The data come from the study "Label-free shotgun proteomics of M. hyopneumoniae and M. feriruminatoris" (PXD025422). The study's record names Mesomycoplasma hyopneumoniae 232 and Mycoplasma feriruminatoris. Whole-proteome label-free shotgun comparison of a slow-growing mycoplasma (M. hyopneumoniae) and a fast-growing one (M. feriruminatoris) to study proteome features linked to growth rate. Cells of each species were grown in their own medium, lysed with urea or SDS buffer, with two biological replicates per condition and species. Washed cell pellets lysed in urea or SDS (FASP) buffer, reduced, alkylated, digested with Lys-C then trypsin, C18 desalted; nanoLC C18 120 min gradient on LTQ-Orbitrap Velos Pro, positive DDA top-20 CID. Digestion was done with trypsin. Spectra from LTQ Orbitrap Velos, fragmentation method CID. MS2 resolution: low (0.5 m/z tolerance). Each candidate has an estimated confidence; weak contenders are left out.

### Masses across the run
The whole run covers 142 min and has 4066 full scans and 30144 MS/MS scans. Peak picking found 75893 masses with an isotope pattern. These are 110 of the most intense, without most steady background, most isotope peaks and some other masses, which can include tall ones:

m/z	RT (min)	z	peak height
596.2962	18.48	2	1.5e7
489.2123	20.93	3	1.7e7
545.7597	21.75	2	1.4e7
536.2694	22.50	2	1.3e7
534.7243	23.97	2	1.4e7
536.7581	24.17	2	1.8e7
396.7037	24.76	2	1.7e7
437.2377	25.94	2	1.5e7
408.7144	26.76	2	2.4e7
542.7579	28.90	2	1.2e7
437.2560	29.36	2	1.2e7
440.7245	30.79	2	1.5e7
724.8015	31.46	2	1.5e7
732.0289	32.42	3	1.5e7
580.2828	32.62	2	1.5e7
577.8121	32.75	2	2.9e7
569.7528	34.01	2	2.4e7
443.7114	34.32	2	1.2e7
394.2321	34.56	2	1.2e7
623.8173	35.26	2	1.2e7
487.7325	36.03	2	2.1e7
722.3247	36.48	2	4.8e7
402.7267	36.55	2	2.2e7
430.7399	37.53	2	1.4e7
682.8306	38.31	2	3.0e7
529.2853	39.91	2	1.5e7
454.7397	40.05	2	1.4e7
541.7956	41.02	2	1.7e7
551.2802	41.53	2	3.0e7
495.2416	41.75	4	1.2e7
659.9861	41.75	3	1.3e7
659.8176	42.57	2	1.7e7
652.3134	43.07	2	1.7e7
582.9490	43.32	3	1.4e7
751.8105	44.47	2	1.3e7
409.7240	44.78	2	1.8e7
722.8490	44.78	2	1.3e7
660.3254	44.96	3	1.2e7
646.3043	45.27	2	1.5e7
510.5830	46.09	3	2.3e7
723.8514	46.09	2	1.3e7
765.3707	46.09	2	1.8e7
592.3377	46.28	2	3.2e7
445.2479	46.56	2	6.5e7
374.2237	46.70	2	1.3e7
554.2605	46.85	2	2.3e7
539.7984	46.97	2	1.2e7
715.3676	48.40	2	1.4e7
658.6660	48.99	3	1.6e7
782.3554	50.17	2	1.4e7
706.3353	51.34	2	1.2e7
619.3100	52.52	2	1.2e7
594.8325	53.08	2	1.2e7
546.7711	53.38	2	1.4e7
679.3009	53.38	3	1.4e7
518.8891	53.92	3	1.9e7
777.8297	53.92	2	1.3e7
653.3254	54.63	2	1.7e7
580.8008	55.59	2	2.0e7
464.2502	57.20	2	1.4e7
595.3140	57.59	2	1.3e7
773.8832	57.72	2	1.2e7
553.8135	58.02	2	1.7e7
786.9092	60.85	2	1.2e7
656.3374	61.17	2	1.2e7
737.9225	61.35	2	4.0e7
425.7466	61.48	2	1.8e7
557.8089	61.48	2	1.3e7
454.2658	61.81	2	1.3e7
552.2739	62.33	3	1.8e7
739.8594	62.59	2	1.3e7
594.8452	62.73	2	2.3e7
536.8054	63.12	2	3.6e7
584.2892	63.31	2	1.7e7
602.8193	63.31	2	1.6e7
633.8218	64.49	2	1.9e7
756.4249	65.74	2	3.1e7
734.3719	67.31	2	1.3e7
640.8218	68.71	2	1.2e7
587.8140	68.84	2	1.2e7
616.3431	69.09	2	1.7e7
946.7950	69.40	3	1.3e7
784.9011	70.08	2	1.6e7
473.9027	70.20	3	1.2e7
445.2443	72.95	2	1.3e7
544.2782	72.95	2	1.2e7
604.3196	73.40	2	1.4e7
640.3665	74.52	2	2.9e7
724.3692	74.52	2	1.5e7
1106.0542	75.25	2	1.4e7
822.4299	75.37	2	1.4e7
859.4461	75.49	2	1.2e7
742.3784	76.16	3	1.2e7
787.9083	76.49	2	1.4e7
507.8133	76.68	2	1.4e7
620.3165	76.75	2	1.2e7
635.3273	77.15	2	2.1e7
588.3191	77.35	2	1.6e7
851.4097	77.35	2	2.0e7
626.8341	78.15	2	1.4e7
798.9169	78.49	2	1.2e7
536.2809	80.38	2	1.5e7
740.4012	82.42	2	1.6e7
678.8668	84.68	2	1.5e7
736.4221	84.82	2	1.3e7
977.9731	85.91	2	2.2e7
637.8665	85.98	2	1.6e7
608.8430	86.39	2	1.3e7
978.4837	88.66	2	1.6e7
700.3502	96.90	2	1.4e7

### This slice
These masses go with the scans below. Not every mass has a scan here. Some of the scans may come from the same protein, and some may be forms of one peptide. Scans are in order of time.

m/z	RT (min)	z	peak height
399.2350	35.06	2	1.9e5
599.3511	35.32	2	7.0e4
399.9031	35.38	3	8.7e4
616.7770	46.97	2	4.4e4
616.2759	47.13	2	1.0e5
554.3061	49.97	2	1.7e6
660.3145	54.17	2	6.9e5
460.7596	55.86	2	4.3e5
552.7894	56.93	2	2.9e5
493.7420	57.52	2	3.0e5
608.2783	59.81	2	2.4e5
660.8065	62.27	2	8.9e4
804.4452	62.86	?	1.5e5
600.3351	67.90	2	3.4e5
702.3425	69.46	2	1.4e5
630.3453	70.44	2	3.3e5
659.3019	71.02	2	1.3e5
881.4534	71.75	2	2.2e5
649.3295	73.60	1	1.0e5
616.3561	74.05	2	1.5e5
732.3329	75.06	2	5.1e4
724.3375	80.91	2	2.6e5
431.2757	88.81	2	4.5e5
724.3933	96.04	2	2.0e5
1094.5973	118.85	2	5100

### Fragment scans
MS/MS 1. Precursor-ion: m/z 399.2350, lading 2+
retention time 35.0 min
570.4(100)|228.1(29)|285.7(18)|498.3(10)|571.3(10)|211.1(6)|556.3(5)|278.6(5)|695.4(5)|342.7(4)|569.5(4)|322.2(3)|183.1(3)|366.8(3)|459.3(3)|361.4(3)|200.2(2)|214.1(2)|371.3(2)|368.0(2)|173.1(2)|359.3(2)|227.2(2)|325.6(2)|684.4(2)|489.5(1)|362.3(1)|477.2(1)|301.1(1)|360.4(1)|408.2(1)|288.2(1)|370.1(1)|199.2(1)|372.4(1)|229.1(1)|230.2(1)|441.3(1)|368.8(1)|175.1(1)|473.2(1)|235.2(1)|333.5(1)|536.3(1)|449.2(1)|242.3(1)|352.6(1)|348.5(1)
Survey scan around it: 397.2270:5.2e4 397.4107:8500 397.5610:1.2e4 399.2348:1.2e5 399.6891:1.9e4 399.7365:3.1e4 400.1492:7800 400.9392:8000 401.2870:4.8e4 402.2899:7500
What each peak is: 211.1 b2-NH3 | 228.1 b2 | 285.7 y5^2 | 342.7 y6^2 | 570.4 y5 | 571.3 y5+i
Peptide: INPNALR
Reliability: 99%
Source protein: Uridylate kinase (pyrH, Q600A4, Mesomycoplasma hyopneumoniae)

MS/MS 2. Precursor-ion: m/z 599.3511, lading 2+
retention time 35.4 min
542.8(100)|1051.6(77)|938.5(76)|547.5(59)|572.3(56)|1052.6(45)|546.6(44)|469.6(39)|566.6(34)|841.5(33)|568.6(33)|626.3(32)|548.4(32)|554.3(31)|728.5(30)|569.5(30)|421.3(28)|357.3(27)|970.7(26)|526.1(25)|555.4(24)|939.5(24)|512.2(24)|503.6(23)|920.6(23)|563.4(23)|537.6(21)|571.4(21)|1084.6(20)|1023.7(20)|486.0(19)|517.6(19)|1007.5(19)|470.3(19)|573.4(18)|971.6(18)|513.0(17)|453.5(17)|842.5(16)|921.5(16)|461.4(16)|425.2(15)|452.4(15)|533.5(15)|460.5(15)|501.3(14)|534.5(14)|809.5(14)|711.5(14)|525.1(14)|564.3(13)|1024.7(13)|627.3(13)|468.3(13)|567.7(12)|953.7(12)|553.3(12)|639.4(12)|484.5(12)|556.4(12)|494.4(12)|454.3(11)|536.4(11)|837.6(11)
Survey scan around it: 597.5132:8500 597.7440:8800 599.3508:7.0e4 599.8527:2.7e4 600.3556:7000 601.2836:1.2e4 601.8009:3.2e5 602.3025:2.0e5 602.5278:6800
What each peak is: 357.3 b3 | 421.3 y7^2 | 470.3 b4 | 486.0 y8^2 | 542.8 y9^2 | 572.3 y5 | 573.4 y5+i | 626.3 b5 | 627.3 b5+i | 728.5 y6 | 837.6 b7 | 841.5 y7 | 842.5 y7+i | 938.5 b8 | 939.5 b8+i | 970.7 y8 | 971.6 y8+i | 1051.6 b9 | 1052.6 b9+i | 1084.6 y9
Peptide: INEIRPNTIK
Reliability: 99%
Source protein: CinA C-terminal domain-containing protein (mhp234, Q601G8, Mesomycoplasma hyopneumoniae)

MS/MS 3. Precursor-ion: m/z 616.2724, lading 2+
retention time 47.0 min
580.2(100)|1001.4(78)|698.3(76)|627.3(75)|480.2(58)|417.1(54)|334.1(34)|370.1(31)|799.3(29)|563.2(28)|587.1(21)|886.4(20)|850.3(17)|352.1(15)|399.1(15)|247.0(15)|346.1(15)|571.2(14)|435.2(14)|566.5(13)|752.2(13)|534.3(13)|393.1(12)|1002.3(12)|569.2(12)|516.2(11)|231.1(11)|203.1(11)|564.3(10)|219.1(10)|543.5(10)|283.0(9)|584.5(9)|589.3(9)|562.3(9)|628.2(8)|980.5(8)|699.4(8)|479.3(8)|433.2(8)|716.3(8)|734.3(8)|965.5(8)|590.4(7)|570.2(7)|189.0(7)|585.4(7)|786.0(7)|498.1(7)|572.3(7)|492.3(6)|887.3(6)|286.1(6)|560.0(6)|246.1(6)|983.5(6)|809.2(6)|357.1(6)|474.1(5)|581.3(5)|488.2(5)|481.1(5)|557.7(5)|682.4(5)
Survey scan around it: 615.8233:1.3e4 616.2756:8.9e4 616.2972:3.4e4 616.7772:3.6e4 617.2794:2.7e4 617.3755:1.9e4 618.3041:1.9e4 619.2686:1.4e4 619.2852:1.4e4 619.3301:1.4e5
What each peak is: 203.1 a2 | 231.1 b2 | 246.1 y2 | 346.1 b3 | 393.1 y3 | 433.2 b4 | 480.2 y4 | 481.1 y4+i | 516.2 b5-H2O | 534.3 b5 | 557.7 y10-H2O^2 | 587.1 b6-H2O | 627.3 y5 | 628.2 y5+i | 698.3 y6 | 699.4 y6+i | 734.3 b7-H2O | 752.2 b7 | 799.3 y7 | 886.4 y8 | 887.3 y8+i | 983.5 y9-H2O | 1001.4 y9 | 1002.3 y9+i
Peptide: VMDSTAFSM[+15.9949]AR
Reliability: 90%
Source protein: Uridylate kinase (pyrH, Q600A4, Mesomycoplasma hyopneumoniae)

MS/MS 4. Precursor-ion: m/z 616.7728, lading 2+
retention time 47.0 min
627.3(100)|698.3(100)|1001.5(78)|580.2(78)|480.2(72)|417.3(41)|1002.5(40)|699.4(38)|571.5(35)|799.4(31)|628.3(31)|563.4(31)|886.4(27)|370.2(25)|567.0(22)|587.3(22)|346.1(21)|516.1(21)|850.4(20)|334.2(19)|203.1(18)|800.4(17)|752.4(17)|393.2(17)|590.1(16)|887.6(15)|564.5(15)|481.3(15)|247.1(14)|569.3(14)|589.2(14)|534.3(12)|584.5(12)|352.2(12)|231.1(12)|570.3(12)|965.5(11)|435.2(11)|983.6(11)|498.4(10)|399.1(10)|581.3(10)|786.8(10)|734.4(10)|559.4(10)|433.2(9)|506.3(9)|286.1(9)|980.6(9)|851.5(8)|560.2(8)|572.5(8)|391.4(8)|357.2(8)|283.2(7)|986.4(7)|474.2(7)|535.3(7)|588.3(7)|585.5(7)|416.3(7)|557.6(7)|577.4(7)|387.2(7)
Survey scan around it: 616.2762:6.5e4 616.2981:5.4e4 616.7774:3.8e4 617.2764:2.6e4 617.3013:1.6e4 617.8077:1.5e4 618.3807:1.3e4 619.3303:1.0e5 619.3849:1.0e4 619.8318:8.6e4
What each peak is: 203.1 a2 | 231.1 b2 | 346.1 b3 | 393.2 y3 | 433.2 b4 | 480.2 y4 | 481.3 y4+i | 506.3 a5 | 534.3 b5 | 567.0 y10^2 | 577.4 a6 | 587.3 b6-H2O | 627.3 y5 | 628.3 y5+i | 698.3 y6 | 699.4 y6+i | 752.4 b7 | 799.4 y7 | 800.4 y7+i | 886.4 y8 | 887.6 y8+i | 986.4 b9 | 1001.5 y9 | 1002.5 y9+i
Peptide: VMDSTAFSM[+15.9949]AR isolated at M+1
Reliability: 90%
Source protein: Uridylate kinase (pyrH, Q600A4, Mesomycoplasma hyopneumoniae)

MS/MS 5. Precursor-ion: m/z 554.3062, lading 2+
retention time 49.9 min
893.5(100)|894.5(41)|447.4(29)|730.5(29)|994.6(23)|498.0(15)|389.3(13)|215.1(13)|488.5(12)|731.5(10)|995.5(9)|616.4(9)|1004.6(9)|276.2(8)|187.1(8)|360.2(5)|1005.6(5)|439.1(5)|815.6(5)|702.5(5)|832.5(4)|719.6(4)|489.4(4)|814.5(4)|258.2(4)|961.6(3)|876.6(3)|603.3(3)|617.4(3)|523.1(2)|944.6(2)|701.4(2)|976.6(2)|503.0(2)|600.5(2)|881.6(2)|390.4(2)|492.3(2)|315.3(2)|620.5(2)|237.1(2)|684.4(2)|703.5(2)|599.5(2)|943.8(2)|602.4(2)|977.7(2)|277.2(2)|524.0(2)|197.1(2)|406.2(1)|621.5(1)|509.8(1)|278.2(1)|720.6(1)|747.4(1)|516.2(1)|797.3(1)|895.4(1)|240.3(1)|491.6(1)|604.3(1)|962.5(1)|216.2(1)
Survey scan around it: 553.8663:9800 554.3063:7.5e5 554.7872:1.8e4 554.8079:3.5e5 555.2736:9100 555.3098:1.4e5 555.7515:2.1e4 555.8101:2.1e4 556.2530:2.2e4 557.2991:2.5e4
What each peak is: 187.1 a2 | 215.1 b2 | 258.2 y2-H2O | 276.2 y2 | 360.2 b3-H2O | 389.3 y3 | 390.4 y3+i | 447.4 y7^2 | 488.5 y4 | 489.4 y4+i | 498.0 y8^2 | 603.3 b5-NH3 | 604.3 b5-NH3+i | 616.4 y5 | 617.4 y5+i | 701.4 b6-H2O | 702.5 b6-NH3 | 703.5 b6-NH3+i | 730.5 y6 | 731.5 y6+i | 814.5 b7-H2O | 815.6 b7-NH3 | 832.5 b7 | 876.6 y7-NH3 | 893.5 y7 | 894.5 y7+i | 944.6 b8-NH3 | 961.6 b8 | 962.5 b8+i | 976.6 y8-H2O | 977.7 y8-H2O+i | 994.6 y8 | 995.5 y8+i
Peptide: ITYNQVIEK
Reliability: 99%
Source protein: Uridylate kinase (pyrH, Q600A4, Mesomycoplasma hyopneumoniae)

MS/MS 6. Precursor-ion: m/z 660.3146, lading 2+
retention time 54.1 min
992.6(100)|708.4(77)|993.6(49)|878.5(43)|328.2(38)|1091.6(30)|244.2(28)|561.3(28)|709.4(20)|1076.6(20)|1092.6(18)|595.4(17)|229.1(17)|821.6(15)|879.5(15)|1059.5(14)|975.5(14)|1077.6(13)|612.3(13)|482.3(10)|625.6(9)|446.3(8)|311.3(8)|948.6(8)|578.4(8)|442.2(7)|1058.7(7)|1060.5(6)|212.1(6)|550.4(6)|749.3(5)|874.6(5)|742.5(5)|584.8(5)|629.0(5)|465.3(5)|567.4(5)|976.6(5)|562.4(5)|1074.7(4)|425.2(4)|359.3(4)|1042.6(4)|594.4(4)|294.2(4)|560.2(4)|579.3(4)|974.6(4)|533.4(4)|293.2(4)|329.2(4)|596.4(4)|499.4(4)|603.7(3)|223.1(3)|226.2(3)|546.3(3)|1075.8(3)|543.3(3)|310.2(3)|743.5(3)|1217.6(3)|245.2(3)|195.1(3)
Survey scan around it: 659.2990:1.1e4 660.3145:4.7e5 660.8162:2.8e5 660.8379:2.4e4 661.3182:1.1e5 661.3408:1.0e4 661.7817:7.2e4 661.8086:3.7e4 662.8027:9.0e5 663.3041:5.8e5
What each peak is: 212.1 b2-NH3 | 226.2 y2-H2O | 229.1 b2 | 244.2 y2 | 310.2 b3-H2O | 311.3 b3-NH3 | 328.2 b3 | 359.3 y3 | 425.2 b4-NH3 | 442.2 b4 | 446.3 y4 | 482.3 b5-NH3 | 499.4 b5 | 543.3 y5-H2O | 561.3 y5 | 562.4 y5+i | 594.4 b6-H2O | 595.4 b6-NH3 | 596.4 b6-NH3+i | 612.3 b6 | 708.4 y6 | 709.4 y6+i | 742.5 b7-NH3 | 743.5 b7-NH3+i | 821.6 y7 | 874.6 b8 | 878.5 y8 | 879.5 y8+i | 974.6 y9-H2O | 975.5 y9-NH3 | 976.6 y9-NH3+i | 992.6 y9 | 993.6 y9+i | 1058.7 b10-H2O | 1059.5 b10-NH3 | 1060.5 b10-NH3+i | 1074.7 y10-NH3 | 1075.8 y10-NH3+i | 1076.6 b10 | 1077.6 b10+i | 1091.6 y10 | 1092.6 y10+i
Peptide: NNVNGIFDSDPK
Reliability: 99%
Source protein: Uridylate kinase (pyrH, Q600A4, Mesomycoplasma hyopneumoniae)

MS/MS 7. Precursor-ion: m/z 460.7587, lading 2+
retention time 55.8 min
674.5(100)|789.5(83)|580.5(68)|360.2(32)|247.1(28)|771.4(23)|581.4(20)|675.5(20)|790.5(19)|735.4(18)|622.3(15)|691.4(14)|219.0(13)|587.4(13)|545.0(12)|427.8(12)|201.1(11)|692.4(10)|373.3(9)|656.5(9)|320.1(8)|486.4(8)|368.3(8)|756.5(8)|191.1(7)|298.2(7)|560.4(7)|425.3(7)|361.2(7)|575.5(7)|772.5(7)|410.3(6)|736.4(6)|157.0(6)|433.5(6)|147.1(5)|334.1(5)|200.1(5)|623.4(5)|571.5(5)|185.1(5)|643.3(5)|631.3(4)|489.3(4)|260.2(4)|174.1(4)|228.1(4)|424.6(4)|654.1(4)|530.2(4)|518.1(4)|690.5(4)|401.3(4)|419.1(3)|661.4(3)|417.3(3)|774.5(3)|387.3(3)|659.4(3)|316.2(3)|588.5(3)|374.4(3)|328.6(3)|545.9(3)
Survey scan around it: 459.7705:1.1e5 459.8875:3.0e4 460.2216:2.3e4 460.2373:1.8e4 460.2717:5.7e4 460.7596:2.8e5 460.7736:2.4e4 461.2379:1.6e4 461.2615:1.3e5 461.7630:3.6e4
What each peak is: 147.1 y1 | 219.0 a2 | 247.1 b2 | 260.2 y2 | 334.1 b3 | 373.3 y3 | 374.4 y3+i | 486.4 y4 | 530.2 b5-H2O | 587.4 y5 | 588.5 y5+i | 643.3 b6-H2O | 656.5 y6-H2O | 661.4 b6 | 674.5 y6 | 675.5 y6+i | 756.5 b7-H2O | 771.4 y7-H2O | 774.5 b7 | 789.5 y7 | 790.5 y7+i
Peptide: MDSTILIK
Reliability: 99%
Source protein: Uridylate kinase (pyrH, Q600A4, Mesomycoplasma hyopneumoniae)

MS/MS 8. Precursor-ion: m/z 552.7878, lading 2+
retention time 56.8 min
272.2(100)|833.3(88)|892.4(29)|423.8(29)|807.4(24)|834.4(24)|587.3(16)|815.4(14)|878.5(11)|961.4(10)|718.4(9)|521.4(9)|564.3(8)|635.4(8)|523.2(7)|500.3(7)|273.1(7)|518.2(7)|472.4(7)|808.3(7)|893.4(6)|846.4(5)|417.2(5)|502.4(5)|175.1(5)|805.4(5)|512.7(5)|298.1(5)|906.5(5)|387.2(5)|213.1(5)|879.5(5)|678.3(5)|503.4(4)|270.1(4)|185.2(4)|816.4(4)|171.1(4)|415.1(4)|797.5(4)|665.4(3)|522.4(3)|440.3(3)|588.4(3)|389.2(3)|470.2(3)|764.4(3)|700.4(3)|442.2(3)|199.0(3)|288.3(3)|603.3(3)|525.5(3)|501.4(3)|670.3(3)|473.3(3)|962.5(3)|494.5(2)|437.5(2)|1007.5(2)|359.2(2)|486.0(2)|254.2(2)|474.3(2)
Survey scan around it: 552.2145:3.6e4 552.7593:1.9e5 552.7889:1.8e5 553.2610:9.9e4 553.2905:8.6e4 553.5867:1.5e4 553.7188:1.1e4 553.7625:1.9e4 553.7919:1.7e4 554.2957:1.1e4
What each peak is: 175.1 y1 | 185.2 a2 | 213.1 b2 | 254.2 y2-H2O | 272.2 y2 or a3 | 359.2 a4 | 518.2 b5 | 587.3 y5 | 588.4 y5+i | 718.4 y6 or b7 | 815.4 b8-H2O | 816.4 b8-H2O+i | 833.3 b8 | 834.4 b8+i | 892.4 y8 | 893.4 y8+i
Peptide: VLSSMSLDPR
Reliability: 99%
Source protein: Uridylate kinase (pyrH, Q600A4, Mesomycoplasma hyopneumoniae)

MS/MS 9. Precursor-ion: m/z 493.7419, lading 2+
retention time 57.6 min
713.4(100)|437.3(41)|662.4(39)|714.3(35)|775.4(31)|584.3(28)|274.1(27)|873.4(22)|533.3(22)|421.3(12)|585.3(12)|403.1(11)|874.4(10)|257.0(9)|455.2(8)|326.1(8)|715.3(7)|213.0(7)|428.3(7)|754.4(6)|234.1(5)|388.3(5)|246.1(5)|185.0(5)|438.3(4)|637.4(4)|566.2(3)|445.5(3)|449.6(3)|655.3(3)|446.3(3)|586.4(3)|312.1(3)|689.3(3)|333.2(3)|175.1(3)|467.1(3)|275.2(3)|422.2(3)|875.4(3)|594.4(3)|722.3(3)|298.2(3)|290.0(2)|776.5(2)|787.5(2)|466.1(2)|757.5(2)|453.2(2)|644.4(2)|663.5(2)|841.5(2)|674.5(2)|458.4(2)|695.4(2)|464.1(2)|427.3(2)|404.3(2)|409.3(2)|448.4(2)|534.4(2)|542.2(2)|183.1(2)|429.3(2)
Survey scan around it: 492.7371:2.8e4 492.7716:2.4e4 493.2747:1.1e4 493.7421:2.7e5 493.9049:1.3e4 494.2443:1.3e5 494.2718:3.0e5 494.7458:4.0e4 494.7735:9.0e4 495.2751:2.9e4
What each peak is: 175.1 y1 | 246.1 a2 | 257.0 y2-NH3 or b2-NH3 | 274.1 b2 | 403.1 b3 | 421.3 y3 | 422.2 y3+i | 437.3 y6^2 | 566.2 b4 | 584.3 y4 | 585.3 y4+i | 713.4 y5 | 714.3 y5+i | 873.4 y6 | 874.4 y6+i
Peptide: IC[+57.0215]EYFVR
Reliability: 99%
Source protein: Uridylate kinase (pyrH, Q600A4, Mesomycoplasma hyopneumoniae)

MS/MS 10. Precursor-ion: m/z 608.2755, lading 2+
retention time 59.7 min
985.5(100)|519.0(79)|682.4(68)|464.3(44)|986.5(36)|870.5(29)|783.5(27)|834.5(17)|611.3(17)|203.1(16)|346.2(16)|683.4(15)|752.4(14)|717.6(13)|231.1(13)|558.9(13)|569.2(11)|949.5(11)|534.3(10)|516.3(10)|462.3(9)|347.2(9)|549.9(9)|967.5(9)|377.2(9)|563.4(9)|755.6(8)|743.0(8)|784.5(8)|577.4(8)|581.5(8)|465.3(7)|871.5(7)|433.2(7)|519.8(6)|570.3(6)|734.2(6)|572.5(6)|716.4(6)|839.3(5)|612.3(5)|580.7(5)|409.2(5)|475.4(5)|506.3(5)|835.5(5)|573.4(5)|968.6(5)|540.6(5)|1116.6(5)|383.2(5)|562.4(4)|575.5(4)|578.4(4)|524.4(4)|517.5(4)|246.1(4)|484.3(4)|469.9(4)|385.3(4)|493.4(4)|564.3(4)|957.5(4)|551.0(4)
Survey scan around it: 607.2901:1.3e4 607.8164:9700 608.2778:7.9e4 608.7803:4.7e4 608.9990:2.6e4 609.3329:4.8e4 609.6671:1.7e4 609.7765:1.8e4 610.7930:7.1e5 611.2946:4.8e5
Against scan 3, the neutral mass is about 15.99 Da lighter. Shared peaks include that scan's b2, b3, b4, b5, b7 and y2. Moved by the same mass: scan 3's y3 to 377.2, y4 to 464.3, y5 to 611.3, y6 to 682.4, y7 to 783.5.
What each peak is: 203.1 a2 | 231.1 b2 | 246.1 y2 | 346.2 b3 | 377.2 y3 | 433.2 b4 | 464.3 y4 | 465.3 y4+i | 493.4 y9^2 | 506.3 a5 | 516.3 b5-H2O | 517.5 b5-H2O+i | 534.3 b5 | 549.9 y10-H2O^2 | 558.9 y10^2 | 611.3 y5 | 612.3 y5+i | 682.4 y6 | 683.4 y6+i | 752.4 b7 | 783.5 y7 | 784.5 y7+i | 839.3 b8 | 870.5 y8 | 871.5 y8+i | 967.5 y9-H2O | 968.6 y9-H2O+i | 985.5 y9 | 986.5 y9+i | 1116.6 y10
Peptide: VMDSTAFSMAR
Reliability: 90%
Source protein: Uridylate kinase (pyrH, Q600A4, Mesomycoplasma hyopneumoniae)

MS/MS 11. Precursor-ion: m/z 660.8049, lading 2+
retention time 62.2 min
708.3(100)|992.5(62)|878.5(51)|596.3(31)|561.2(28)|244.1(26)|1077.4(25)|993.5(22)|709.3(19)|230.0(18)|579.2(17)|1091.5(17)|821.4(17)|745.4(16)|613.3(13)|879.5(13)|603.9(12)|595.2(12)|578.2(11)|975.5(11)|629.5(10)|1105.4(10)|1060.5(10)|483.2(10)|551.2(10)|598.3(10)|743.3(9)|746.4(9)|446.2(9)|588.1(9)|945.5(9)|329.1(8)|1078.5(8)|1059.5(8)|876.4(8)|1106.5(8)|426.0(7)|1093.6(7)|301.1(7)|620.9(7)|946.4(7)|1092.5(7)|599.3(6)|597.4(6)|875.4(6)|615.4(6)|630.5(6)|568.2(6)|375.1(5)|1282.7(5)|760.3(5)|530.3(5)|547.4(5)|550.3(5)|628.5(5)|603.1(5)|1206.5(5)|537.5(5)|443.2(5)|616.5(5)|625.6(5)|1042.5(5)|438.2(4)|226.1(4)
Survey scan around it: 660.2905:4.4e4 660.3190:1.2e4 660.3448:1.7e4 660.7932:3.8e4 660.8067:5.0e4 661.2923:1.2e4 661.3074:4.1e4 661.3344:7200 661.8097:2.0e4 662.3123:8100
Compared with scan 6, the neutral mass is about 0.98 Da heavier. Recurring here: that scan's y2, y4, y5, y6, y7, y8, y9 and y10.
What each peak is: 226.1 y2-H2O | 230.0 b2 | 244.1 y2 | 301.1 a3 | 329.1 b3 | 426.0 b4-NH3 | 443.2 b4 | 446.2 y4 | 483.2 b5-NH3 | 561.2 y5 | 596.3 b6-NH3 | 597.4 b6-NH3+i | 603.9 y11^2 | 613.3 b6 | 708.3 y6 | 709.3 y6+i | 743.3 b7-NH3 | 760.3 b7 | 821.4 y7 | 875.4 b8 | 878.5 y8 | 879.5 y8+i | 945.5 b9-NH3 | 946.4 b9-NH3+i | 975.5 y9-NH3 | 992.5 y9 | 993.5 y9+i | 1059.5 b10-H2O | 1060.5 b10-NH3 | 1077.4 b10 | 1078.5 b10+i | 1091.5 y10 | 1092.5 y10+i | 1206.5 y11
Peptide: NN[+0.9840]VNGIFDSDPK
Reliability: 90%
Other contenders: N[+0.9840]NVNGIFDSDPK [5%]
The site of the modification is ambiguous.
Source protein: Uridylate kinase (pyrH, Q600A4, Mesomycoplasma hyopneumoniae)

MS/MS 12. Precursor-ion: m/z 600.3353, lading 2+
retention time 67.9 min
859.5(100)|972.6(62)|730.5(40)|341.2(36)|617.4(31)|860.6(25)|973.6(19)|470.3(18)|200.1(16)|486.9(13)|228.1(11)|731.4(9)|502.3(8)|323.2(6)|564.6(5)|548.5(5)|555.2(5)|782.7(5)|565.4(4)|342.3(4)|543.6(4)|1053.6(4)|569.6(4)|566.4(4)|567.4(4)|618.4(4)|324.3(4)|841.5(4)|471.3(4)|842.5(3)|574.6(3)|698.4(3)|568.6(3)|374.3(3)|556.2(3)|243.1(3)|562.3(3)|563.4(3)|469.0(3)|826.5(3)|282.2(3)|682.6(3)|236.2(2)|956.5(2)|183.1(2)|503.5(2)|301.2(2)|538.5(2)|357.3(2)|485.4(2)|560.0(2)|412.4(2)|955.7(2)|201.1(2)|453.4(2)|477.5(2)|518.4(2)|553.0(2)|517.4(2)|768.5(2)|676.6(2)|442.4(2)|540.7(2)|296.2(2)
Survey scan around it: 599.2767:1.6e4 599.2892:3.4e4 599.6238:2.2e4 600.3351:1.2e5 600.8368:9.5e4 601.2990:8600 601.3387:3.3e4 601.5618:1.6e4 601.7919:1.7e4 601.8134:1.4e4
What each peak is: 200.1 a2 | 228.1 b2 | 243.1 y2-NH3 | 323.2 b3-H2O | 341.2 b3 | 374.3 y3 | 470.3 b4 | 471.3 b4+i | 486.9 y8^2 | 502.3 y4 | 503.5 y4+i | 617.4 y5 | 618.4 y5+i | 698.4 b6 | 730.5 y6 | 731.4 y6+i | 826.5 b7 | 841.5 y7-H2O | 859.5 y7 | 860.6 y7+i | 972.6 y8 | 973.6 y8+i | 1053.6 b9
Peptide: NLIEIDQNLK
Reliability: 99%
Source protein: CinA C-terminal domain-containing protein (mhp234, Q601G8, Mesomycoplasma hyopneumoniae)

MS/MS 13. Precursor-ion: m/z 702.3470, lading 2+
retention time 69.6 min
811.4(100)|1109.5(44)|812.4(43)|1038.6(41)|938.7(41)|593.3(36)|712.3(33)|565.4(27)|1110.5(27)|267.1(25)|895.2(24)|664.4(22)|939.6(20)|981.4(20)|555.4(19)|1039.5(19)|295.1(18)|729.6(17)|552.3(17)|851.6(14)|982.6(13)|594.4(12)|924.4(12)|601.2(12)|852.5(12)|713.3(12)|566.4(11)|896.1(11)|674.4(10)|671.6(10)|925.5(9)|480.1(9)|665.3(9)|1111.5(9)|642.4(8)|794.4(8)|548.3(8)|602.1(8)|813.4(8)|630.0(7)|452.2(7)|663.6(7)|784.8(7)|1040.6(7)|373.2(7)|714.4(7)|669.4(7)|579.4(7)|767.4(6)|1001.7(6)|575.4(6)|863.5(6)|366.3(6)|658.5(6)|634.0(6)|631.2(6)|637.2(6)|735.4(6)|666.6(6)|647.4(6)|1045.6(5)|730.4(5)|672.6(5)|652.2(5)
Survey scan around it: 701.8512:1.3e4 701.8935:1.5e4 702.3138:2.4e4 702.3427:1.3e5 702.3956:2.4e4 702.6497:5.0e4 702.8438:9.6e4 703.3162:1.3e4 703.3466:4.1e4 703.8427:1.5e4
What each peak is: 267.1 a2 | 295.1 b2 | 366.3 b3 | 452.2 a5 | 480.1 b5 | 552.3 y4 | 555.4 y10^2 | 575.4 b6-H2O | 593.3 b6 | 594.4 b6+i | 664.4 a7 | 674.4 b7-H2O | 712.3 y5 | 713.3 y5+i | 794.4 y6-NH3 | 811.4 y6 | 812.4 y6+i | 924.4 y7 | 925.5 y7+i | 981.4 y8 | 982.6 y8+i | 1038.6 y9 | 1039.5 y9+i | 1109.5 y10 | 1110.5 y10+i
Peptide: FFAGGIVC[+57.0215]YQNK
Reliability: 90%
Source protein: CinA C-terminal domain-containing protein (mhp234, Q601G8, Mesomycoplasma hyopneumoniae)

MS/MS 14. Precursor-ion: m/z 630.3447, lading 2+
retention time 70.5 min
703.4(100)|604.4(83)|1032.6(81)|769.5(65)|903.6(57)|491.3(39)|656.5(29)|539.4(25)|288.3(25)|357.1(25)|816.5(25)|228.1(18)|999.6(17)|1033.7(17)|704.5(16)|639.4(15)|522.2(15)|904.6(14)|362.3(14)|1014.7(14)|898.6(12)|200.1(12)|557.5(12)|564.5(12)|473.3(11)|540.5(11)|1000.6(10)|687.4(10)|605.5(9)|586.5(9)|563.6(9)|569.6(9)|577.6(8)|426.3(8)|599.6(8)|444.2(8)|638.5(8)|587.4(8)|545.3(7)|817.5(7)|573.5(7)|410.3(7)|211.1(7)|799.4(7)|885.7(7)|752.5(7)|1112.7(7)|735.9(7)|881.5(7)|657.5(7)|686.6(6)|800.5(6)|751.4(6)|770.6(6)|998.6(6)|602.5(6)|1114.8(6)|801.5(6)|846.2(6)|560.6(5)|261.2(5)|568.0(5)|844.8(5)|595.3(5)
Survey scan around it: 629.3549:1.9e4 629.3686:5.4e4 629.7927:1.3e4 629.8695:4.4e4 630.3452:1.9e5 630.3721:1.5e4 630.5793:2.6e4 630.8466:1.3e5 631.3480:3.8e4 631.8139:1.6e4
What each peak is: 200.1 a2 | 211.1 b2-NH3 | 228.1 b2 | 261.2 y2 | 357.1 b3 | 362.3 y3 | 426.3 b4-H2O | 444.2 b4 | 473.3 y4-H2O | 491.3 y4 | 539.4 b5-H2O | 540.5 b5-H2O+i | 557.5 b5 | 564.5 y10-H2O^2 | 573.5 y10^2 | 586.5 y5-H2O | 604.4 y5 | 605.5 y5+i | 638.5 b6-H2O | 639.4 b6-NH3 | 656.5 b6 | 657.5 b6+i | 703.4 y6 | 704.5 y6+i | 751.4 b7-H2O | 752.5 b7-NH3 | 769.5 b7 | 770.6 b7+i | 799.4 y7-NH3 | 816.5 y7 | 817.5 y7+i | 881.5 b8-NH3 | 885.7 y8-H2O | 898.6 b8 | 903.6 y8 | 904.6 y8+i | 999.6 b9 | 1000.6 b9+i | 1014.7 y9-H2O | 1032.6 y9 | 1033.7 y9+i
Peptide: NLESLVIETNK
Reliability: 99%
Source protein: CinA C-terminal domain-containing protein (mhp234, Q601G8, Mesomycoplasma hyopneumoniae)

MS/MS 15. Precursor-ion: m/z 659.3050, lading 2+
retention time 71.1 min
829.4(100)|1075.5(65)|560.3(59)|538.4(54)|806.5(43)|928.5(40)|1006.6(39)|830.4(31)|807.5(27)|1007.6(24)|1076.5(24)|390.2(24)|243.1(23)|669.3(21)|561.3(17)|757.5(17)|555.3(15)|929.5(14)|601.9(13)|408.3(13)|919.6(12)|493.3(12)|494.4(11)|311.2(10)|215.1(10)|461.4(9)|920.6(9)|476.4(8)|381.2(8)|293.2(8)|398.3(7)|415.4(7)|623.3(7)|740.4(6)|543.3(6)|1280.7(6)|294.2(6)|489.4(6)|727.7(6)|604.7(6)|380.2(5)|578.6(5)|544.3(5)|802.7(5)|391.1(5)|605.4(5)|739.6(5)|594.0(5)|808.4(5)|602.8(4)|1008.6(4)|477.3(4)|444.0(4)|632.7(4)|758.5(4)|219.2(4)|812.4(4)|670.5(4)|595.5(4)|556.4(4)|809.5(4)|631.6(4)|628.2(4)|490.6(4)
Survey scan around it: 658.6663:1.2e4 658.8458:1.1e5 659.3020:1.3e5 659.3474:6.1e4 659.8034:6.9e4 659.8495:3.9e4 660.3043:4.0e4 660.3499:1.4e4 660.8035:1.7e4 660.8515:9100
What each peak is: 215.1 a2 | 243.1 b2 | 390.2 b3 | 408.3 y3 | 415.4 y6^2 | 461.4 a4 | 489.4 b4 | 538.4 y8^2 | 555.3 y4 | 556.4 y4+i | 669.3 y5 | 670.5 y5+i | 812.4 y6-NH3 | 829.4 y6 | 830.4 y6+i | 928.5 y7 | 929.5 y7+i | 1075.5 y8 | 1076.5 y8+i
Peptide: IEFVC[+57.0215]NFC[+57.0215]TK
Reliability: 99%
Source protein: CinA C-terminal domain-containing protein (mhp234, Q601G8, Mesomycoplasma hyopneumoniae)

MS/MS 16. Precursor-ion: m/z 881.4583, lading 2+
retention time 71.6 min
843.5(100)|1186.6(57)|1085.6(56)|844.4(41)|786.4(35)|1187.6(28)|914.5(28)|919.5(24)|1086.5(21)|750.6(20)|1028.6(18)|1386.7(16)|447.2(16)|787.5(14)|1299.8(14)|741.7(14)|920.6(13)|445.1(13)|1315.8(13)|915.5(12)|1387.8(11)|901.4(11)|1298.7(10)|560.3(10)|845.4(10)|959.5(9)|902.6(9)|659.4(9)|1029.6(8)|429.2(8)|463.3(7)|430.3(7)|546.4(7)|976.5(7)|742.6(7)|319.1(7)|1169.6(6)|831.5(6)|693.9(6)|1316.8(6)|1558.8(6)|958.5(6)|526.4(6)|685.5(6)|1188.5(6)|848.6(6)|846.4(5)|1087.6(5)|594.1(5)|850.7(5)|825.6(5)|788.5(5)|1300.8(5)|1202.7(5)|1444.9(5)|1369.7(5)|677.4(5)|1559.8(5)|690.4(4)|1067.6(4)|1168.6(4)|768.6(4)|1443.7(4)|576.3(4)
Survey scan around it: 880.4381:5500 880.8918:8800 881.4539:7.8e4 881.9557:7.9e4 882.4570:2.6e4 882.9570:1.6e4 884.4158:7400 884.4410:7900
What each peak is: 319.1 y3 | 429.2 y4-H2O | 447.2 y4 | 463.3 b4 | 560.3 y5 | 576.3 b5 | 659.4 b6-H2O | 677.4 b6 | 693.9 y14^2 | 750.6 y15^2 | 768.6 y7-H2O | 786.4 y7 | 787.5 y7+i | 825.6 y8-H2O | 831.5 b8-NH3 | 843.5 y8 | 844.4 y8+i | 848.6 b8 | 901.4 b9-H2O | 914.5 y9 | 915.5 y9+i | 919.5 b9 | 920.6 b9+i | 958.5 b10-H2O | 959.5 b10-NH3 | 976.5 b10 | 1028.6 y10 | 1029.6 y10+i | 1067.6 y11-H2O | 1085.6 y11 | 1086.5 y11+i | 1168.6 y12-H2O | 1169.6 y12-NH3 | 1186.6 y12 | 1187.6 y12+i | 1202.7 b12 | 1298.7 b13-NH3 | 1299.8 y13 | 1300.8 y13+i | 1315.8 b13 | 1316.8 b13+i | 1369.7 y14-NH3 | 1386.7 y14 | 1387.8 y14+i | 1443.7 b14 | 1558.8 b15 | 1559.8 b15+i
Peptide: YVISLTGNAGPEIQDGK
Reliability: 99%
Source protein: CinA C-terminal domain-containing protein (mhp234, Q601G8, Mesomycoplasma hyopneumoniae)

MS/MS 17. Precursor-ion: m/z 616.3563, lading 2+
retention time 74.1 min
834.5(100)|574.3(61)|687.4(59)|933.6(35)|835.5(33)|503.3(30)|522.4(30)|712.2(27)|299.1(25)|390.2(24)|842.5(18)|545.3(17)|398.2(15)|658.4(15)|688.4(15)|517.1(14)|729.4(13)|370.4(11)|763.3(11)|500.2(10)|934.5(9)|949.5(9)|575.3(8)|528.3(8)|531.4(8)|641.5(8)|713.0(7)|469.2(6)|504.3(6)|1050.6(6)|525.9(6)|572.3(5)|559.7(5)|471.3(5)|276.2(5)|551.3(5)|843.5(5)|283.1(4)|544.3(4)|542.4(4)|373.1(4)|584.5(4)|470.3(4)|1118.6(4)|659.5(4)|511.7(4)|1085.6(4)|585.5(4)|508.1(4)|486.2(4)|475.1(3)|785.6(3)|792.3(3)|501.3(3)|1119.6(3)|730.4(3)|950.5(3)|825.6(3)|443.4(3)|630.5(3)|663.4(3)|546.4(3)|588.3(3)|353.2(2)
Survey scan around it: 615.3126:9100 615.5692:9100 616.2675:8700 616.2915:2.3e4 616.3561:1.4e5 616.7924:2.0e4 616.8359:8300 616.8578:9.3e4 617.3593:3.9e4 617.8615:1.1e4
What each peak is: 276.2 y2 | 299.1 b3 | 373.1 y3-NH3 | 390.2 y3 | 398.2 b4 | 486.2 y4-NH3 | 503.3 y4 | 504.3 y4+i | 522.4 y9-H2O^2 | 528.3 b5-NH3 | 531.4 y9^2 | 545.3 b5 | 546.4 b5+i | 574.3 y5 | 575.3 y5+i | 658.4 b6 | 659.5 b6+i | 687.4 y6 | 688.4 y6+i | 729.4 b7 | 730.4 b7+i | 825.6 b8-NH3 | 834.5 y7 | 835.5 y7+i | 842.5 b8 | 843.5 b8+i | 933.6 y8 | 934.5 y8+i | 1085.6 b10 | 1118.6 y10 | 1119.6 y10+i
Peptide: LGQVFIALNEK
Reliability: 99%
Source protein: CinA C-terminal domain-containing protein (mhp234, Q601G8, Mesomycoplasma hyopneumoniae)

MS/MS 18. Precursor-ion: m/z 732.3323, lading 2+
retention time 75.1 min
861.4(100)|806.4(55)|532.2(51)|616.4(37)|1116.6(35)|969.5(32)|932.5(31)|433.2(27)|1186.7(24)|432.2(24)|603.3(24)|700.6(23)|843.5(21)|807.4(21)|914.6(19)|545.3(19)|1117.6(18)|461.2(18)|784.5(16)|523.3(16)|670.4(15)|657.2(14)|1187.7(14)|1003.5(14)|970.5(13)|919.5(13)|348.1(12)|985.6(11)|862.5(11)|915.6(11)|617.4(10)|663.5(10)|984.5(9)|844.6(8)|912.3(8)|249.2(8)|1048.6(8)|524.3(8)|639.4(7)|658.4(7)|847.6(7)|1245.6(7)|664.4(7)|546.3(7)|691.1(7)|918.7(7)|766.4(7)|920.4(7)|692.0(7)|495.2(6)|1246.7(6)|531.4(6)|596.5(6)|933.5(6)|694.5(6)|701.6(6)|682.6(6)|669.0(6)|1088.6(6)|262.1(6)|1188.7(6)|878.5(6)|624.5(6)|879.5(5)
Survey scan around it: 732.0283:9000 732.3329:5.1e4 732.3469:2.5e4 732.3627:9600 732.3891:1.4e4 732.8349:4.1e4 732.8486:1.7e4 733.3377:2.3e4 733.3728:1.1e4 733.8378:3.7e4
What each peak is: 348.1 b3 | 495.2 b4 | 523.3 y4 | 670.4 y5 | 766.4 y6-H2O | 784.5 y6 | 912.3 y7 | 969.5 y8 | 970.5 y8+i | 1088.6 b9 | 1116.6 y9 | 1117.6 y9+i | 1245.6 y10 | 1246.7 y10+i
Peptide: M[+15.9949]AEFGQNFFQTK
Reliability: 90%
Source protein: CinA C-terminal domain-containing protein (mhp234, Q601G8, Mesomycoplasma hyopneumoniae)

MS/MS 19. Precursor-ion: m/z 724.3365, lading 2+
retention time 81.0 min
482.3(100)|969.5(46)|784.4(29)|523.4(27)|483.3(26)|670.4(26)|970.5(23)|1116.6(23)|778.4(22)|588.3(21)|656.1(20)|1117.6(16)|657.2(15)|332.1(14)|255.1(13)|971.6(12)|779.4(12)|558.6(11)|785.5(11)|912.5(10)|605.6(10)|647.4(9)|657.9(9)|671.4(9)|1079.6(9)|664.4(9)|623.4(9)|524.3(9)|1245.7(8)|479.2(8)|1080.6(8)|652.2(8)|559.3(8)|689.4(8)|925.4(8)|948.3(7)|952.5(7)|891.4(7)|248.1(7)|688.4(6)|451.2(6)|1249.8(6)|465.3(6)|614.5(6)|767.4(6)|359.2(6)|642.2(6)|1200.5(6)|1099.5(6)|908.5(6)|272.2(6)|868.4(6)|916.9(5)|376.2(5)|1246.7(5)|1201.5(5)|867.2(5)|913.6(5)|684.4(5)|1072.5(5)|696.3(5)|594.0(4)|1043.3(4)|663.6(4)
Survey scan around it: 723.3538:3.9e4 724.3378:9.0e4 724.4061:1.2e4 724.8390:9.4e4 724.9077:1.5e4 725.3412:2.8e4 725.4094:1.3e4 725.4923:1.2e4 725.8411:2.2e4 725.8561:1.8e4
Relative to scan 18, this peptide measures about 15.99 Da lighter. Shared peaks include that scan's y4, y5, y6, y7, y8, y9 and y10. Moved by the same mass: that scan's b3 to 332.1, b4 to 479.2, b9 to 1072.5.
What each peak is: 248.1 y2 | 332.1 b3 | 359.2 y3-NH3 | 376.2 y3 | 451.2 a4 | 479.2 b4 | 523.4 y4 | 524.3 y4+i | 623.4 y10^2 | 647.4 b6-NH3 | 664.4 b6 | 670.4 y5 | 671.4 y5+i | 767.4 y6-NH3 | 778.4 b7 | 779.4 b7+i | 784.4 y6 | 785.5 y6+i | 908.5 b8-NH3 | 912.5 y7 | 913.6 y7+i | 925.4 b8 | 952.5 y8-NH3 | 969.5 y8 | 970.5 y8+i | 1072.5 b9 | 1099.5 y9-NH3 | 1116.6 y9 | 1117.6 y9+i | 1200.5 b10 | 1201.5 b10+i | 1245.7 y10 | 1246.7 y10+i
Peptide: MAEFGQNFFQTK
Reliability: 99%
Source protein: CinA C-terminal domain-containing protein (mhp234, Q601G8, Mesomycoplasma hyopneumoniae)

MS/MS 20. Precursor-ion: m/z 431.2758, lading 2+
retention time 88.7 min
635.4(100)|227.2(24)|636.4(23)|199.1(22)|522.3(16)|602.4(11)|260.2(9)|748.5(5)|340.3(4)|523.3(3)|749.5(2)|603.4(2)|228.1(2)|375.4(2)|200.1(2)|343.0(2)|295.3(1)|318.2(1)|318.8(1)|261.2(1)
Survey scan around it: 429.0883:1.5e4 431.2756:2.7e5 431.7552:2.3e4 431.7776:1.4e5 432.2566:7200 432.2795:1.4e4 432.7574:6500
What each peak is: 199.1 a2 | 227.2 b2 | 260.2 y2 | 340.3 b3 | 375.4 y3 | 522.3 y4 | 523.3 y4+i | 602.4 b5 | 603.4 b5+i | 635.4 y5 | 636.4 y5+i | 748.5 y6 | 749.5 y6+i
Peptide: LLIFDIK
Reliability: 99%
Source protein: Uridylate kinase (pyrH, Q600A4, Mesomycoplasma hyopneumoniae)

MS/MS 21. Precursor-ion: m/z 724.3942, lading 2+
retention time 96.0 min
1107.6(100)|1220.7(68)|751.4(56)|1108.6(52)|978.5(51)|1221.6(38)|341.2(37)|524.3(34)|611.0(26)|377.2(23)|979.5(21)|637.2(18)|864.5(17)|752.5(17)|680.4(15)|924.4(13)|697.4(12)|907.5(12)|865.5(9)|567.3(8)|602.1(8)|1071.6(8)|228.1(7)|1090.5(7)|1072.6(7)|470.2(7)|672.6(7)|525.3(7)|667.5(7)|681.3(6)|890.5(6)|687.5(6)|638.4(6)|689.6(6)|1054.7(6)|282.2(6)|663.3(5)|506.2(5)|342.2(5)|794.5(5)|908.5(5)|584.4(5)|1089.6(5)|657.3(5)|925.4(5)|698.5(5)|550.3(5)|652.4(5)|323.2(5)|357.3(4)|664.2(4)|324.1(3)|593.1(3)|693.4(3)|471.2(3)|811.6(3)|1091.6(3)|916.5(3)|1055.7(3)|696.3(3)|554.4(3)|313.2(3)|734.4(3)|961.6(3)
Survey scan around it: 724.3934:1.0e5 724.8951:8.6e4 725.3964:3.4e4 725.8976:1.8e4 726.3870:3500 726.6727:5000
What each peak is: 228.1 b2 | 313.2 a3 | 323.2 b3-H2O | 341.2 b3 | 377.2 y3 | 470.2 b4 | 506.2 y4-H2O | 524.3 y4 | 525.3 y4+i | 554.4 y9^2 | 567.3 b5-NH3 | 584.4 b5 | 611.0 y10^2 | 637.2 y5 | 638.4 y5+i | 667.5 y11^2 | 680.4 b6-NH3 | 681.3 b6-NH3+i | 697.4 b6 | 698.5 b6+i | 734.4 y6-NH3 | 751.4 y6 | 752.5 y6+i | 794.5 b7-NH3 | 864.5 y7 | 865.5 y7+i | 907.5 b8-NH3 | 908.5 b8-NH3+i | 924.4 b8 | 925.4 b8+i | 978.5 y8 | 979.5 y8+i | 1071.6 b9 | 1089.6 y9-H2O | 1090.5 y9-NH3 | 1091.6 y9-NH3+i | 1107.6 y9 | 1108.6 y9+i | 1220.7 y10 | 1221.6 y10+i
Peptide: NLIENLNLFTEK
Reliability: 99%
Source protein: CinA C-terminal domain-containing protein (mhp234, Q601G8, Mesomycoplasma hyopneumoniae)

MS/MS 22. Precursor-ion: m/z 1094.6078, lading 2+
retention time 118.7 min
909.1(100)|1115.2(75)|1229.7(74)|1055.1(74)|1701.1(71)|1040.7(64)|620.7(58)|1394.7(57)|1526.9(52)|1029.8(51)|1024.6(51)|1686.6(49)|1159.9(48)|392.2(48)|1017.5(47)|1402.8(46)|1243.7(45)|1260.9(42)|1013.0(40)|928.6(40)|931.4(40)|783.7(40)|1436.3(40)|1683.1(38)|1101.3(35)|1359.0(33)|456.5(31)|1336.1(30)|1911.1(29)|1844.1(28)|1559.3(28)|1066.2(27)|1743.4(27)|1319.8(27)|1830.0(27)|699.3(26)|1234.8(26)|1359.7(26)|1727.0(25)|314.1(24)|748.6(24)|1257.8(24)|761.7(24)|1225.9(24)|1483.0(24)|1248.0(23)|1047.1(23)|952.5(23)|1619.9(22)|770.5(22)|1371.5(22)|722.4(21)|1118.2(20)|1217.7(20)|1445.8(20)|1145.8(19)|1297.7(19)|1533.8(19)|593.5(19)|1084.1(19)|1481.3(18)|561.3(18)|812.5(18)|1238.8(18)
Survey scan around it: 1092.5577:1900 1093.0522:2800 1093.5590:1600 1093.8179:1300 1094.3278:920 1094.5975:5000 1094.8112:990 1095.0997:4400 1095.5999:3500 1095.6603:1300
What each peak is: 812.5 b8-H2O | 928.6 y10 | 1029.8 y11 | 1159.9 b11 | 1229.7 y13 | 1260.9 b12 | 1359.0 y14 | 1445.8 b15 | 1683.1 b18-H2O | 1701.1 b18 | 1743.4 y18 | 1830.0 b19 or y19
Peptide: NPFSLATVESLTGGALAAEIVK
Reliability: 65%
Source protein: CinA C-terminal domain-containing protein (mhp234, Q601G8, Mesomycoplasma hyopneumoniae), if the peptide is right

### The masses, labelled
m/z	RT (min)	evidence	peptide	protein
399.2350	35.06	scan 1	INPNALR	pyrH
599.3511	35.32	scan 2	INEIRPNTIK	mhp234
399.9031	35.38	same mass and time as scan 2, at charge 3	INEIRPNTIK	mhp234
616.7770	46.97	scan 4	VMDSTAFSM[+15.9949]AR isolated at M+1	pyrH
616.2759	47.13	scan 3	VMDSTAFSM[+15.9949]AR	pyrH
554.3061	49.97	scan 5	ITYNQVIEK	pyrH
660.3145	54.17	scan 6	NNVNGIFDSDPK	pyrH
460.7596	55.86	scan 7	MDSTILIK	pyrH
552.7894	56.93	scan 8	VLSSMSLDPR	pyrH
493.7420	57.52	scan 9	IC[+57.0215]EYFVR	pyrH
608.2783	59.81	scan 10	VMDSTAFSMAR	pyrH
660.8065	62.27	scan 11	NN[+0.9840]VNGIFDSDPK (site uncertain)	pyrH
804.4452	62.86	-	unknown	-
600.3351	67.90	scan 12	NLIEIDQNLK	mhp234
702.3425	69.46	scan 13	FFAGGIVC[+57.0215]YQNK	mhp234
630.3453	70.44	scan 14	NLESLVIETNK	mhp234
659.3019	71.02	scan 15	IEFVC[+57.0215]NFC[+57.0215]TK	mhp234
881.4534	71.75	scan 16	YVISLTGNAGPEIQDGK	mhp234
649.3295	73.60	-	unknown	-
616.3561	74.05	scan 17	LGQVFIALNEK	mhp234
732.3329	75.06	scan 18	M[+15.9949]AEFGQNFFQTK	mhp234
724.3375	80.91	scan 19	MAEFGQNFFQTK	mhp234
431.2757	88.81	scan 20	LLIFDIK	pyrH
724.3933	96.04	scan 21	NLIENLNLFTEK	mhp234
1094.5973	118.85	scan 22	NPFSLATVESLTGGALAAEIVK (uncertain)	mhp234, if the peptide is right

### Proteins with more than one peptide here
- Scans 1, 3, 4, 5, 6, 7, 8, 9, 10, 11 and 20: 8 peptides of Uridylate kinase (pyrH, Q600A4, Mesomycoplasma hyopneumoniae). These scans cover residues 1-8, 98-114, 161-179, 183-191, 195-205 and 211-217 of its 236 residues.
- Scans 2, 12, 13, 14, 15, 16, 17, 18, 19 and 21: 9 peptides of CinA C-terminal domain-containing protein (mhp234, Q601G8, Mesomycoplasma hyopneumoniae). These scans cover residues 70-80, 161-170, 230-241, 253-262, 304-315, 337-376 and 401-410 of its 411 residues. Scan 22 may belong here too.